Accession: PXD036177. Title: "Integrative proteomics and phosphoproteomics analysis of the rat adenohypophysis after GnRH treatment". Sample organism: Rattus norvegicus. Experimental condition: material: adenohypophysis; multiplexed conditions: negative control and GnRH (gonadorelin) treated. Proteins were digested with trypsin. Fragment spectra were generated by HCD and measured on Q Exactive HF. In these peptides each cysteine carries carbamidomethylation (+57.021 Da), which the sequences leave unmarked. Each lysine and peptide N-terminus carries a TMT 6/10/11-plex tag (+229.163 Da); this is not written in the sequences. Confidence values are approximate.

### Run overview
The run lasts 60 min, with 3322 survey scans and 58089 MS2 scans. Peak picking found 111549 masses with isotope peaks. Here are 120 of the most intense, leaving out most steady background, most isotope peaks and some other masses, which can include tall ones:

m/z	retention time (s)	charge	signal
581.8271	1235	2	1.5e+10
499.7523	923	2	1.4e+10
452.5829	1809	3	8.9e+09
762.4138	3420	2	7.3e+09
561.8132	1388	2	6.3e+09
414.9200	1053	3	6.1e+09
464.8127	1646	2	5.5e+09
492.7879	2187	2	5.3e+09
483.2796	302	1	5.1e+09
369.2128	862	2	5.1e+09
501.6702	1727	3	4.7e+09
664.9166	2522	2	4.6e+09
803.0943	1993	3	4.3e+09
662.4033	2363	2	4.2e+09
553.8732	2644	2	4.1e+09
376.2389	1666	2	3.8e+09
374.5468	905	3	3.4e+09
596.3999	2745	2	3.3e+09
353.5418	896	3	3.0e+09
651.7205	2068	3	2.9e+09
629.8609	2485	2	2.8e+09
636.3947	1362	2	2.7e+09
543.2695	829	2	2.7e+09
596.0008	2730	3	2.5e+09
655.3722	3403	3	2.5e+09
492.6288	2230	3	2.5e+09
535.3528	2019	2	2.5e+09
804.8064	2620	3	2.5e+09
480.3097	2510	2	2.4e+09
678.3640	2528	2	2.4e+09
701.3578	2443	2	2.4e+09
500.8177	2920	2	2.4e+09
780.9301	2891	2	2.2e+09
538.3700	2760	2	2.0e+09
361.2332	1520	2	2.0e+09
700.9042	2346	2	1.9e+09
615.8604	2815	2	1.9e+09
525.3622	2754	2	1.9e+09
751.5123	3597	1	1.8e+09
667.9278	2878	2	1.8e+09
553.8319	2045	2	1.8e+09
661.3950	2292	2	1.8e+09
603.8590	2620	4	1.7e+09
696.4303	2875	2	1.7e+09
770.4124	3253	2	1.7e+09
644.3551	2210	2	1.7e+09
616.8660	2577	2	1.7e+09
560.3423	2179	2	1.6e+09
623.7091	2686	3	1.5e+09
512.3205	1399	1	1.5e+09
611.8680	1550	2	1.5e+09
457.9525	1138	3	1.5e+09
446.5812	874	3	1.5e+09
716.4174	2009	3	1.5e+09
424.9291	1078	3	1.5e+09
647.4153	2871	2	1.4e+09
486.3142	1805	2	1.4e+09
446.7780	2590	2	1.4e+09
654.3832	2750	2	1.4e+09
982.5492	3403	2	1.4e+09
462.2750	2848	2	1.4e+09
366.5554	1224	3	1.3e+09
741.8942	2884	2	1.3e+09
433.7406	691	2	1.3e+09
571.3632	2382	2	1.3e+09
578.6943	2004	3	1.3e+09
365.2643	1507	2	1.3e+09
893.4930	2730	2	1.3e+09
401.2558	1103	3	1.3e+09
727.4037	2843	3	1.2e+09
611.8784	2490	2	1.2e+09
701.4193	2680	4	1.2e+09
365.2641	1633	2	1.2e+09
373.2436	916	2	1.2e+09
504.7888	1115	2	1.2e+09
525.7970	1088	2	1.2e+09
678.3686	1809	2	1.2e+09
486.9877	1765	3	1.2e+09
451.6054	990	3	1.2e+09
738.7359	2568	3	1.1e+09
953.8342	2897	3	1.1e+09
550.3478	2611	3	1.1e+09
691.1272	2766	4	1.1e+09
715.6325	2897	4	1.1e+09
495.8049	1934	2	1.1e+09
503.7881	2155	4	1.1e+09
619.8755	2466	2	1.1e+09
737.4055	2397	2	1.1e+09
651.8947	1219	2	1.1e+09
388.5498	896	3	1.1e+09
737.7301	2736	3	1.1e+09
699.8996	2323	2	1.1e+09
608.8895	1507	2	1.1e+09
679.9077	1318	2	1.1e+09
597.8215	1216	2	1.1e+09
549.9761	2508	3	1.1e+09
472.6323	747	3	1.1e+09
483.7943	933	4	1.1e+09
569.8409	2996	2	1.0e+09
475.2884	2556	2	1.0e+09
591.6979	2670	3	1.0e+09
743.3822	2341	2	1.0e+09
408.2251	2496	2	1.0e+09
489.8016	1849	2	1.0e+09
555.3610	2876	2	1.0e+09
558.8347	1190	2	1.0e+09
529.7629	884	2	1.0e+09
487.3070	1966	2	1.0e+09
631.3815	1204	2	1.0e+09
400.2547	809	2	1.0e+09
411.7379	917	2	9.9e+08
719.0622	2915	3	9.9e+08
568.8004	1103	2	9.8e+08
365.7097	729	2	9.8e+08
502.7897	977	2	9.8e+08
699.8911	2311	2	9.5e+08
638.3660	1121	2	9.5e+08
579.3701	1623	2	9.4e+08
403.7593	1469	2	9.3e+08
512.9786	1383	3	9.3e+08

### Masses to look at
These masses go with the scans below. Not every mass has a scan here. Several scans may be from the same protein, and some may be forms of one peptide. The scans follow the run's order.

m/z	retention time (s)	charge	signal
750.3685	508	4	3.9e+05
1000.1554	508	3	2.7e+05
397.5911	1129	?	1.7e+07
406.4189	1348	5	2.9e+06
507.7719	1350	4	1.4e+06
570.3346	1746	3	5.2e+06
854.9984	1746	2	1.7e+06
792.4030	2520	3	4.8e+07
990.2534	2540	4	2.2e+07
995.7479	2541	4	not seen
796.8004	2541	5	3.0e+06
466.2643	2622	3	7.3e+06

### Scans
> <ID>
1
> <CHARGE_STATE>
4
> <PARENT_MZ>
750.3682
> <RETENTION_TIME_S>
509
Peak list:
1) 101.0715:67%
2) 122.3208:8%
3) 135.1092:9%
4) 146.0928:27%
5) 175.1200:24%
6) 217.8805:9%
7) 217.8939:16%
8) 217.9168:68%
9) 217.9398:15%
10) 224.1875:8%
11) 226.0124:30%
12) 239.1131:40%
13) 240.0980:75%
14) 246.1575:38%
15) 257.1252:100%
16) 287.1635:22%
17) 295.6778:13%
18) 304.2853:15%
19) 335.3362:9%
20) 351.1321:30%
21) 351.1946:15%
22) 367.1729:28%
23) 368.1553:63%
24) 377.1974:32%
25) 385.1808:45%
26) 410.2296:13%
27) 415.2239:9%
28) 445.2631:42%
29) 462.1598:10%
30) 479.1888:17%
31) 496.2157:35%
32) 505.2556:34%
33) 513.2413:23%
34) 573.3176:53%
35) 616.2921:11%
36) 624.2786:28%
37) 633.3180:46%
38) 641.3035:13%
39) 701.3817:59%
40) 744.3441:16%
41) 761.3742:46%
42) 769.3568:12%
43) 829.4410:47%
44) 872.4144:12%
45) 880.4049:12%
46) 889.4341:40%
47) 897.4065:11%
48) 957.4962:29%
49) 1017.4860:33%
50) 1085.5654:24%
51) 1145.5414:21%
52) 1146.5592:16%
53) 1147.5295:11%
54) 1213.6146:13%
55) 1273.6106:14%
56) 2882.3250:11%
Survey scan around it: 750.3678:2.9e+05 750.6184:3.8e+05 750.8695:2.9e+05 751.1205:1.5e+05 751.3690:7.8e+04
Sequence: SQQQQQQQQQQQQQQQQQQMAR
Estimated probability: 0.99
Close rivals: none found
Fragment assignments: 175.12 y1 | 246.16 y2 | 377.20 y3 | 505.26 y4 | 633.32 y5 | 761.37 y6 | 889.43 y7 | 1017.49 y8 | 1145.54 y9 | 1273.61 y10 | 445.26 b2 | 573.32 b3 | 701.38 b4 | 829.44 b5 | 957.50 b6 | 1085.57 b7 | 1213.61 b8 | 616.29 y5-17 | 744.34 y6-17 | 872.41 y7-17 | 257.13 QQ internal | 513.24 QQQQ internal | 101.07 imm. Q

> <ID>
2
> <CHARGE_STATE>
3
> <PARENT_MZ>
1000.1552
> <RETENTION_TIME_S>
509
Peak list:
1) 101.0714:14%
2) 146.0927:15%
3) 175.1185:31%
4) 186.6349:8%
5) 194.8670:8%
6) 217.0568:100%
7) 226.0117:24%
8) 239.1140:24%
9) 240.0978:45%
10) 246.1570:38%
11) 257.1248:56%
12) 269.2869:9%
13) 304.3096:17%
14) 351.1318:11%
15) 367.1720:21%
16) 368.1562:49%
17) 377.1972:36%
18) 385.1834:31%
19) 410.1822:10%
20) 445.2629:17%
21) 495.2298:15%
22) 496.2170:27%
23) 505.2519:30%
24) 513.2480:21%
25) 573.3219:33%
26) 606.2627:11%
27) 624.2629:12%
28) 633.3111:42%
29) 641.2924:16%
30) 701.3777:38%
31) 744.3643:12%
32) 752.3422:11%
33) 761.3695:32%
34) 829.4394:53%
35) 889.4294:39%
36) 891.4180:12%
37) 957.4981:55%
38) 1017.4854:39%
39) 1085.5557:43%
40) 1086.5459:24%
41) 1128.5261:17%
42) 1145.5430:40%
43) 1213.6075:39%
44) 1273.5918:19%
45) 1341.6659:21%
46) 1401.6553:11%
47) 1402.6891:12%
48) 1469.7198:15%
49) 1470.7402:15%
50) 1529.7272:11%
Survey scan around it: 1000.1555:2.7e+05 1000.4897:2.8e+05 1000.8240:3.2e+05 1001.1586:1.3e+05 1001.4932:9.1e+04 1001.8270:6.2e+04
Same neutral mass as scan 1, at another charge and at about the same time. The peaks in common include that scan's y3, y4, y5, y6, y7, y8, y9 and y10.
Sequence: SQQQQQQQQQQQQQQQQQQMAR
Estimated probability: 0.99
Close rivals: none found
Fragment assignments: 175.12 y1 | 246.16 y2 | 377.20 y3 | 505.25 y4 | 633.31 y5 | 761.37 y6 | 889.43 y7 | 1017.49 y8 | 1145.54 y9 | 1273.59 y10 | 1401.66 y11 | 1529.73 y12 | 445.26 b2 | 573.32 b3 | 701.38 b4 | 829.44 b5 | 957.50 b6 | 1085.56 b7 | 1213.61 b8 | 1341.67 b9 | 1469.72 b10 | 1128.53 y9-17 | 257.12 QQ internal | 385.18 QQQ internal | 101.07 imm. Q

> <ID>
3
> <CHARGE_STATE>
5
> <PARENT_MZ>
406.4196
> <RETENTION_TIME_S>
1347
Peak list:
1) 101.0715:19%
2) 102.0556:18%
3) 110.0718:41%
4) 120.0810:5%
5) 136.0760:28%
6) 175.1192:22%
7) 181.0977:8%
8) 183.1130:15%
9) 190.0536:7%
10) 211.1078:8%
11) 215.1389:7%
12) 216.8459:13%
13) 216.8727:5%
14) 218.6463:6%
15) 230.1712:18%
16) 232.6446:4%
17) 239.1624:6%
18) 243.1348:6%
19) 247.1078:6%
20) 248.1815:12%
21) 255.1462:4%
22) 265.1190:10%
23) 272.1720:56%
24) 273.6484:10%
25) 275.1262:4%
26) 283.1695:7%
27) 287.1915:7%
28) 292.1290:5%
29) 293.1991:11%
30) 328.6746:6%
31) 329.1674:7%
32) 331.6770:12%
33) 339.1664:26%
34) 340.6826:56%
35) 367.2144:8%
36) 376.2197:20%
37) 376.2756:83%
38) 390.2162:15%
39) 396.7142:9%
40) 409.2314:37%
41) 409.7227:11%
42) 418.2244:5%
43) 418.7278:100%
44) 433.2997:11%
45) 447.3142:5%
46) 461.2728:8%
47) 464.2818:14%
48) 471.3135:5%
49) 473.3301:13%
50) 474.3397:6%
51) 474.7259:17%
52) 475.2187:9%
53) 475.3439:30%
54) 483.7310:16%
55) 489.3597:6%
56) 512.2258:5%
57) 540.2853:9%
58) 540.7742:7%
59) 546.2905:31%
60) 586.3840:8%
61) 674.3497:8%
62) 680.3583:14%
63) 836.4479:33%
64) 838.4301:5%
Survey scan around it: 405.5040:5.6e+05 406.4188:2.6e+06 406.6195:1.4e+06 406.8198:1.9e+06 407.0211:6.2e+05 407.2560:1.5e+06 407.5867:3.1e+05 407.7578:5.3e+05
Sequence: PHTDVGLLEYQHHPR
Estimated probability: 0.99
Close rivals: none found
Fragment assignments: 175.12 y1 | 272.17 y2 | 409.23 y3 | 546.29 y4 | 273.65 y4^2 | 674.35 y5 | 483.73 y7^2 | 464.28 b2 | 232.64 b2^2 | 283.17 b3^2 | 680.36 b4 | 340.68 b4^2 | 390.22 b5^2 | 836.45 b6 | 418.73 b6^2 | 255.15 y2-17 | 329.17 y5-17^2 | 474.73 y7-18^2 | 475.22 y7-17^2 | 331.68 b4-18^2 | 409.72 b6-18^2 | 215.14 LE-28 internal | 243.13 LE internal | 275.13 HH internal | 292.13 YQ internal | 101.07 imm. Q | 102.06 imm. E | 110.07 imm. H | 136.08 imm. Y | 230.17 cleaved tag

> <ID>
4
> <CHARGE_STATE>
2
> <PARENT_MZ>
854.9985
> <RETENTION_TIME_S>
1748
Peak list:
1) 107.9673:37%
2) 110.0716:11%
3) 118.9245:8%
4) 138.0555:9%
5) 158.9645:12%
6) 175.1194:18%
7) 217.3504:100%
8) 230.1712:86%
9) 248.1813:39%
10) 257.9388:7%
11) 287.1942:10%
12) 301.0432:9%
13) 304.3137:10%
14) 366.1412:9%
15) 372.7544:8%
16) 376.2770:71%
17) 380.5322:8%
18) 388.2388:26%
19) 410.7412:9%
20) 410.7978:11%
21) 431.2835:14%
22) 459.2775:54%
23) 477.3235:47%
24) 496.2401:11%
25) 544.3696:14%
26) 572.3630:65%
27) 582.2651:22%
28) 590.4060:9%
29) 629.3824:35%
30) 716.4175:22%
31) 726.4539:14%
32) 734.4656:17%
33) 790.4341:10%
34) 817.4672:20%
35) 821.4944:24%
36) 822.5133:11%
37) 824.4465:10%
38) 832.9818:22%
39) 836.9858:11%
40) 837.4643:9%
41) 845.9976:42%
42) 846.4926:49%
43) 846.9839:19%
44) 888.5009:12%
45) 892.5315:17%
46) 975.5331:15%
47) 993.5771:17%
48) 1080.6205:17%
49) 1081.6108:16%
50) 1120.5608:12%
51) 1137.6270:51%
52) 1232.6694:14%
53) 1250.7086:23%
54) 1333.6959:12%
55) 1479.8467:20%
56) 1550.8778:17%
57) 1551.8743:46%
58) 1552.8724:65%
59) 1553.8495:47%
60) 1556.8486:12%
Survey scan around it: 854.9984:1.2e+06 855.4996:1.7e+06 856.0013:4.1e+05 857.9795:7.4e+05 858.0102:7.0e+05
Sequence: GTALGSTASGSITK
Estimated probability: 0.99
Close rivals: none found
Fragment assignments: 376.28 y1 | 477.32 y2 | 590.41 y3 | 734.47 y5 | 821.49 y6 | 892.53 y7 | 993.58 y8 | 1080.62 y9 | 1137.63 y10 | 1250.71 y11 | 287.19 b1 | 388.24 b2 | 459.28 b3 | 572.36 b4 | 629.38 b5 | 716.42 b6 | 817.47 b7 | 888.50 b8 | 975.53 b9 | 1232.67 b12 | 431.28 a3 | 544.37 a4 | 846.00 precursor-18^2 | 846.49 precursor-17^2 | 230.17 cleaved tag

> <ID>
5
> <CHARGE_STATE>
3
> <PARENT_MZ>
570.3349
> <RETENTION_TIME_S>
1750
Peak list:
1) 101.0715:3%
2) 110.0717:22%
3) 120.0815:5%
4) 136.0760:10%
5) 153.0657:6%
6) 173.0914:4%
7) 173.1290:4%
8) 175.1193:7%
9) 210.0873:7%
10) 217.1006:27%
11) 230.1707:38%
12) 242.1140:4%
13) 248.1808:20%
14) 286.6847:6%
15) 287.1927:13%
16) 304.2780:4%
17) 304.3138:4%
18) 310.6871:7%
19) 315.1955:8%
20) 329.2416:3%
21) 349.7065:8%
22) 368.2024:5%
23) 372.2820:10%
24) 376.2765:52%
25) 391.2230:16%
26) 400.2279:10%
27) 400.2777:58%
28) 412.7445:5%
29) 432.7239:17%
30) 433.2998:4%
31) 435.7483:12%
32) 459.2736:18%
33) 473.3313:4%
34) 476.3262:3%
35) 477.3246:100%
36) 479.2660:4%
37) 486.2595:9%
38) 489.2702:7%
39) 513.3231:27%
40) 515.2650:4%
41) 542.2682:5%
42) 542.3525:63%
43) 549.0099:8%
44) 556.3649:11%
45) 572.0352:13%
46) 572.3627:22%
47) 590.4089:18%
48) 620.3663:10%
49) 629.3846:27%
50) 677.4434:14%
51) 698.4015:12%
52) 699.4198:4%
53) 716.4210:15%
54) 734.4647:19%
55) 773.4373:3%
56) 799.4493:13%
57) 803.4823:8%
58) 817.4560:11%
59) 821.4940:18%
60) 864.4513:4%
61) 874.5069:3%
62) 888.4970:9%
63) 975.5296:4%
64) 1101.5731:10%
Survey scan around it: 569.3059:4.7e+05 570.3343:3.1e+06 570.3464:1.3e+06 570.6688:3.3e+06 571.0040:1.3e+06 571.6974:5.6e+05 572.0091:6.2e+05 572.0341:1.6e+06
The same neutral mass as scan 4, in a different charge state and at about the same time. The peaks in common include that scan's b7, b8, b9, y1, y2, y3, y5 and y6.
Sequence: GTALGSTASGSITK
Estimated probability: 0.99
Close rivals: none found
Fragment assignments: 376.28 y1 | 477.32 y2 | 590.41 y3 | 677.44 y4 | 734.46 y5 | 821.49 y6 | 287.19 b1 | 459.27 b3 | 572.36 b4 | 629.38 b5 | 716.42 b6 | 817.46 b7 | 888.50 b8 | 975.53 b9 | 803.48 y6-18 | 698.40 b6-18 | 799.45 b7-18 | 1101.57 b11-18 | 173.09 TA internal | 230.17 cleaved tag

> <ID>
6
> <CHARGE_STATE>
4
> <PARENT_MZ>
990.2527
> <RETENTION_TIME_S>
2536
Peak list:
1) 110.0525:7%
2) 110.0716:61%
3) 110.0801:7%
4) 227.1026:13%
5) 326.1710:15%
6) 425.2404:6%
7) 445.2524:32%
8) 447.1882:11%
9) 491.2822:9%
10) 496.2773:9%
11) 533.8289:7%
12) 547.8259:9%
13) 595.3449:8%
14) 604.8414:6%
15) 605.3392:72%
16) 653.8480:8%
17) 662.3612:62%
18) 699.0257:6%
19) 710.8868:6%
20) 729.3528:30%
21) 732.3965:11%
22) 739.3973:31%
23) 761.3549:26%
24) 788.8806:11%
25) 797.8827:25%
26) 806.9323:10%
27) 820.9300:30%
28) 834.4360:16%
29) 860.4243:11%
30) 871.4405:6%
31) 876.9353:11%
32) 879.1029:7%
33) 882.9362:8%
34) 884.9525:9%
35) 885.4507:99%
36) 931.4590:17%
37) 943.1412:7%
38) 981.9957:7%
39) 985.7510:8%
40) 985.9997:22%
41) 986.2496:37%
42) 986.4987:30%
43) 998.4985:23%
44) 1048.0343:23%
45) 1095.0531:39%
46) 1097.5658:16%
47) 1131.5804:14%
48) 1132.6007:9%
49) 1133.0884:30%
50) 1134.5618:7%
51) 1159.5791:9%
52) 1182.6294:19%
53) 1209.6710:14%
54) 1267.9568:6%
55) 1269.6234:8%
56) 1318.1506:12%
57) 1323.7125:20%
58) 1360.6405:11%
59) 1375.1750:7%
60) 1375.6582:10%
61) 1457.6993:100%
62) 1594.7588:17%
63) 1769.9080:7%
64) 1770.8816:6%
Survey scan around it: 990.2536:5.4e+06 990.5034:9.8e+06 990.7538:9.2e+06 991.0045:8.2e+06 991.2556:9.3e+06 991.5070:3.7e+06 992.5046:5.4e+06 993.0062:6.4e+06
Sequence: KCFSIDNPGYEPEVVAVHPGGDTVAVGGSDGNVR
Estimated probability: 0.99
Close rivals: none found
Fragment assignments: 445.25 y4 | 761.35 y8 | 860.42 y9 | 931.46 y10 | 1131.58 y12 | 1360.64 y15 | 1457.70 y16 | 729.35 y16^2 | 1594.76 y17 | 797.88 y17^2 | 882.94 y19^2 | 982.00 y21^2 | 1095.05 y23^2 | 1159.58 y24^2 | 1269.62 y26^2 | 1318.15 y27^2 | 879.10 y27^3 | 1375.18 y28^2 | 491.28 b4^2 | 547.83 b5^2 | 1209.67 b6 | 605.34 b6^2 | 1323.71 b7 | 662.36 b7^2 | 710.89 b8^2 | 739.40 b9^2 | 820.93 b10^2 | 1769.91 b11 | 885.45 b11^2 | 998.50 b13^2 | 1048.03 b14^2 | 1097.57 b15^2 | 1133.09 b16^2 | 1182.63 b17^2 | 834.44 b18^3 | 943.14 b22^3 | 788.88 y17-18^2 | 653.85 b7-17^2 | 876.94 b11-17^2 | 985.75 precursor-18^4 | 986.00 precursor-17^4 | 227.10 EP internal | 326.17 PEV internal | 425.24 PEVV internal | 447.19 PGYE internal | 496.28 PEVVA internal | 595.34 PEVVAV internal | 110.07 imm. H | 986.25 precursor-17^4+i | 986.50 precursor-17^4+2i

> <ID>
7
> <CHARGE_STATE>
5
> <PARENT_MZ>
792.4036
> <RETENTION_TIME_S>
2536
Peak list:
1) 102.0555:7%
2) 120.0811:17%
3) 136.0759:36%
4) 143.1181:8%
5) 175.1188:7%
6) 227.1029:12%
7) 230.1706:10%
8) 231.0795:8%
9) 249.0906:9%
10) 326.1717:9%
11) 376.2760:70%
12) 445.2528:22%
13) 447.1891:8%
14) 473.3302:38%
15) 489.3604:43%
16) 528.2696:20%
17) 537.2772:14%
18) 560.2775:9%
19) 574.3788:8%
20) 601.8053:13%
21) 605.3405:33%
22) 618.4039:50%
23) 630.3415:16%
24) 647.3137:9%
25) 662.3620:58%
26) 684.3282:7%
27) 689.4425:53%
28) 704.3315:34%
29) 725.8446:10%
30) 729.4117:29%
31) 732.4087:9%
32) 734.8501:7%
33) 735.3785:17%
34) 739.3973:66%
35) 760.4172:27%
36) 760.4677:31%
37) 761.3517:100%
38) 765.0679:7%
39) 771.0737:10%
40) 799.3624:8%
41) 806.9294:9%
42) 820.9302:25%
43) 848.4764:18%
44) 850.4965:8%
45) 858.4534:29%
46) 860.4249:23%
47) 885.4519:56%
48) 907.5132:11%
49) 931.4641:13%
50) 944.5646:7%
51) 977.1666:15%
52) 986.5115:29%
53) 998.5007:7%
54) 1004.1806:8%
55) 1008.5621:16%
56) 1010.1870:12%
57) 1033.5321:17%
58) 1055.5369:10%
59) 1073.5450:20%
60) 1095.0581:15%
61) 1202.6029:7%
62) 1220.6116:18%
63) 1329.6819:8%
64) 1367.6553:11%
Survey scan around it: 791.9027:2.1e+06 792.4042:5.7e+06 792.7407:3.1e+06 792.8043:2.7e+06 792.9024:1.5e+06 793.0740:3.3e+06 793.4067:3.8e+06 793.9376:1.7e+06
The same neutral mass as scan 6, in a different charge state and at about the same time. The peaks in common include that scan's b10^2, b11^2, b13^2, y4, y8, y9, y10 and y23^2.
Sequence: KCFSIDNPGYEPEVVAVHPGGDTVAVGGSDGNVR
Estimated probability: 0.90
Close rivals: none found
Fragment assignments: 175.12 y1 | 445.25 y4 | 560.28 y5 | 647.31 y6 | 704.33 y7 | 761.35 y8 | 860.42 y9 | 931.46 y10 | 1095.06 y23^2 | 605.34 b6^2 | 662.36 b7^2 | 739.40 b9^2 | 820.93 b10^2 | 885.45 b11^2 | 998.50 b13^2 | 1033.53 b25^3 | 227.10 EP internal | 326.17 PEV internal | 447.19 PGYE internal | 102.06 imm. E | 120.08 imm. F | 136.08 imm. Y | 230.17 cleaved tag
Probable co-eluting peptide: NATNVEQSFM[+15.9949]TM[+15.9949]AAEIK [z=3] - 376.28 y1 | 489.36 y2 | 618.40 y3 | 630.34 b4 | 689.44 y4 | 729.41 b5 | 858.45 b6 | 907.51 y6 | 986.51 b7 | 1008.56 y7 | 1073.55 b8 | 1220.61 b9 | 1367.66 b10

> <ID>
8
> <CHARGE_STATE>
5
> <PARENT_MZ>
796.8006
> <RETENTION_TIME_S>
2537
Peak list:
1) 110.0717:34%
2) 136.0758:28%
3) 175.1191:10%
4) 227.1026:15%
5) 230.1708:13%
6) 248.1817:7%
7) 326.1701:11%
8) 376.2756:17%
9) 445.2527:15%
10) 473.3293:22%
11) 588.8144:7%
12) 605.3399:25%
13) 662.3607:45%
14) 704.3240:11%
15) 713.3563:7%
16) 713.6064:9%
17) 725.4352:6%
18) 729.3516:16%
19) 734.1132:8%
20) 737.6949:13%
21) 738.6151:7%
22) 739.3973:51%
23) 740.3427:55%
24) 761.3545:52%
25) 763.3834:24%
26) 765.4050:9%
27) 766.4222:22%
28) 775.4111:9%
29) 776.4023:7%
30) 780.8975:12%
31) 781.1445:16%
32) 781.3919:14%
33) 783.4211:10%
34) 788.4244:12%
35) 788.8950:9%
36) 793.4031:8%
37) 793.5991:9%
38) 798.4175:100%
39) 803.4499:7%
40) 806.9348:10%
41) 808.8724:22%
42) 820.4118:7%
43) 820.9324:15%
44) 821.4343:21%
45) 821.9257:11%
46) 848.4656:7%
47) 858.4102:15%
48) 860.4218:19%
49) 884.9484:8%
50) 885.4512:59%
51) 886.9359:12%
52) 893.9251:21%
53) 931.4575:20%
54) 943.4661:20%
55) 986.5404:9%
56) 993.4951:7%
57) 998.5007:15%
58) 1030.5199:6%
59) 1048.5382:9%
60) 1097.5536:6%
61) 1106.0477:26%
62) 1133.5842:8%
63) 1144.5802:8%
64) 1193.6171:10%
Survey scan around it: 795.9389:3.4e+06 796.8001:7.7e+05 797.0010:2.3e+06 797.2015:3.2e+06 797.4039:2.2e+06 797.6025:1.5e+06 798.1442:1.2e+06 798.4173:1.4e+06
Compared with scan 6, the neutral mass is about 21.98 Da heavier. The peaks in common include scan 6's b10^2, b11^2, b13^2, b15^2, y4, y8, y9 and y10. Moved by the same mass, divided by the ion's charge: that scan's y16^2 to 740.34, y17^2 to 808.87, y19^2 to 893.93, y23^2 to 1106.05.
Sequence: KCFSIDNPGYEPEVVAVHPGGDTVAVGGSDGNVR plus a sodium ion in place of a proton (+21.982 Da), site not determined
Estimated probability: 0.90
Close rivals: none found
Fragment assignments: 175.12 y1 | 445.25 y4 | 704.32 y7 | 761.35 y8 | 860.42 y9 | 931.46 y10 | 1030.52 y11 | 740.34 y16^2 | 808.87 y17^2 | 858.41 y18^2 | 893.93 y19^2 | 943.47 y20^2 | 1106.05 y23^2 | 737.69 y23^3 | 605.34 b6^2 | 662.36 b7^2 | 739.40 b9^2 | 820.93 b10^2 | 885.45 b11^2 | 998.50 b13^2 | 1097.55 b15^2 | 793.40 precursor-17^5 | 227.10 EP internal | 326.17 PEV internal | 110.07 imm. H | 136.08 imm. Y | 230.17 cleaved tag | 793.60 precursor-17^5+i | 821.43 b10^2+i

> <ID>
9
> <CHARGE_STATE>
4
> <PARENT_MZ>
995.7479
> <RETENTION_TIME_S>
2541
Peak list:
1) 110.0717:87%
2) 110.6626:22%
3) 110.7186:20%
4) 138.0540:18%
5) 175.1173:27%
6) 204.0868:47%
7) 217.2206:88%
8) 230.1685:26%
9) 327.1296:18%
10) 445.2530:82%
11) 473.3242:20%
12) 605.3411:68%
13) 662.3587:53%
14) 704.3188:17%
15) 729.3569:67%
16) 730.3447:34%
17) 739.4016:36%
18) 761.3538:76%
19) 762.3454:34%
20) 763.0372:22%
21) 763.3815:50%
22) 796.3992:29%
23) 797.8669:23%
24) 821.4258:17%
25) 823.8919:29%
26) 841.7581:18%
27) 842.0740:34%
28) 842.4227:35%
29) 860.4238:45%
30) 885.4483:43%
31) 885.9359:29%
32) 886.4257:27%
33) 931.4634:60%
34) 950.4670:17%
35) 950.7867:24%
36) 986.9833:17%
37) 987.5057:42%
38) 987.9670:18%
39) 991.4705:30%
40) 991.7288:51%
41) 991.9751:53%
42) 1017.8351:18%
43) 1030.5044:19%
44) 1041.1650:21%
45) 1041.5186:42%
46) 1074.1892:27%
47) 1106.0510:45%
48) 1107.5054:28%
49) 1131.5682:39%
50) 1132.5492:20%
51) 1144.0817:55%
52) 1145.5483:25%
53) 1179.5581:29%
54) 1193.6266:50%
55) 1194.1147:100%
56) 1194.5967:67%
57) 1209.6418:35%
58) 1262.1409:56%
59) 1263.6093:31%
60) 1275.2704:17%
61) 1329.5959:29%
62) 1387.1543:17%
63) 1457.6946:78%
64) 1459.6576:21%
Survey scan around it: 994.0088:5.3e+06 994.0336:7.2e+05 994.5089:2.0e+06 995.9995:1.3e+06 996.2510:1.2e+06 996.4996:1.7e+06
Sequence: KCFSIDNPGYEPEVVAVHPGGDTVAVGGSDGNVR and a sodium ion in place of a proton (+21.982 Da), position not fixed by the fragments
Estimated probability: 0.40
Close rivals: none found
Fragment assignments: 175.12 y1 | 445.25 y4 | 704.32 y7 | 761.35 y8 | 860.42 y9 | 931.46 y10 | 1131.57 y12 | 1457.69 y16 | 729.36 y16^2 | 797.87 y17^2 | 1106.05 y23^2 | 886.43 y27^3 | 605.34 b6^2 | 662.36 b7^2 | 739.40 b9^2 | 885.45 b11^2 | 1144.08 b16^2 | 1193.63 b17^2 | 1262.14 b18^2 | 841.76 b18^3 | 950.47 b22^3 | 842.42 y9-18 | 991.47 precursor-17^4 | 327.13 DNP internal | 110.07 imm. H | 230.17 cleaved tag | 991.73 precursor-17^4+i | 991.98 precursor-17^4+2i

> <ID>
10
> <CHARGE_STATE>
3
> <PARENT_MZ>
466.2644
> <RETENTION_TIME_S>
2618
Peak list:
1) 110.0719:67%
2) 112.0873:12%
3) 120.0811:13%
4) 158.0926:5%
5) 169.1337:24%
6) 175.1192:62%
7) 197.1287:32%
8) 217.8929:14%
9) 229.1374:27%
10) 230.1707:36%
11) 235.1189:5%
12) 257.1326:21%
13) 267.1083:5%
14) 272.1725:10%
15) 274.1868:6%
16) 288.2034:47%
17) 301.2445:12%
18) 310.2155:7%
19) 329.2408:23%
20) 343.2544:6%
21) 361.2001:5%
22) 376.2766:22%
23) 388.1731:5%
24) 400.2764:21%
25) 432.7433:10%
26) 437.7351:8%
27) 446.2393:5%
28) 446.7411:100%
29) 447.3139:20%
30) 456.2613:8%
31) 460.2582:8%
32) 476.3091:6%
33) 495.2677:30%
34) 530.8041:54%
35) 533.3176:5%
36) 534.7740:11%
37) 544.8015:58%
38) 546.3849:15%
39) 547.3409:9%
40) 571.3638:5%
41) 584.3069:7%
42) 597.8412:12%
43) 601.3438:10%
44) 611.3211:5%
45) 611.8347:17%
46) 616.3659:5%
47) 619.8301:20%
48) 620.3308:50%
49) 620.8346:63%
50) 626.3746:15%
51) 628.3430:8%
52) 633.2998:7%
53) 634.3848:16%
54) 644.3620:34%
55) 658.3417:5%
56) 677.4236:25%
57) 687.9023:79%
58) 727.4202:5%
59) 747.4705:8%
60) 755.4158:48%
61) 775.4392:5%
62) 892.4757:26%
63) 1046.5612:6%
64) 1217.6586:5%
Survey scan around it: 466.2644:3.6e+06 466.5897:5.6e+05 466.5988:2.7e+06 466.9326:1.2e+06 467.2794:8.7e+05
Sequence: VFASLPQVER + a sodium ion in place of a proton (+21.982 Da) (site open)
Estimated probability: 0.40
Close rivals: none found
Fragment assignments: 175.12 y1 | 534.77 y9^2 | 329.24 b1 | 476.31 b2 | 547.34 b3 | 634.38 b4 | 747.47 b5 | 158.09 y1-17 | 633.30 y5-17 | 616.37 b4-18 | 301.24 a1 | 460.26 precursor-18^3 | 112.09 imm. R-17 | 120.08 imm. F | 230.17 cleaved tag

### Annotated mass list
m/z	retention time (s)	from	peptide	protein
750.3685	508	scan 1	SQQQQQQQQQQQQQQQQQQMAR	Ncor2
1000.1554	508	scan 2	SQQQQQQQQQQQQQQQQQQMAR	Ncor2
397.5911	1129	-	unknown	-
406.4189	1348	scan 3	PHTDVGLLEYQHHPR	Ncor2
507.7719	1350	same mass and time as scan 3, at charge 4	PHTDVGLLEYQHHPR	Ncor2
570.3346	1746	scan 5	GTALGSTASGSITK	Ncor2
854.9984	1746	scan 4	GTALGSTASGSITK	Ncor2
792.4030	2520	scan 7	KCFSIDNPGYEPEVVAVHPGGDTVAVGGSDGNVR	Wdr1
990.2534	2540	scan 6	KCFSIDNPGYEPEVVAVHPGGDTVAVGGSDGNVR	Wdr1
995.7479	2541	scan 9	KCFSIDNPGYEPEVVAVHPGGDTVAVGGSDGNVR, carrying a sodium ion in place of a proton (+21.982 Da) at an undetermined site (only a guess)	Wdr1, if the peptide is right
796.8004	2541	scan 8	KCFSIDNPGYEPEVVAVHPGGDTVAVGGSDGNVR and a sodium ion in place of a proton (+21.982 Da), position not fixed by the fragments	Wdr1
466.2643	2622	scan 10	VFASLPQVER with a sodium ion in place of a proton (+21.982 Da); the site is not settled (only a guess)	Wdr1, if the peptide is right

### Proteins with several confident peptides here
- Scans 1, 2, 3, 4 and 5: 3 peptides of Nuclear receptor co-repressor 2 (Ncor2, A0A0G2JU91). These scans cover residues 33-47, 493-514 and 1208-1221 of its 2546 residues.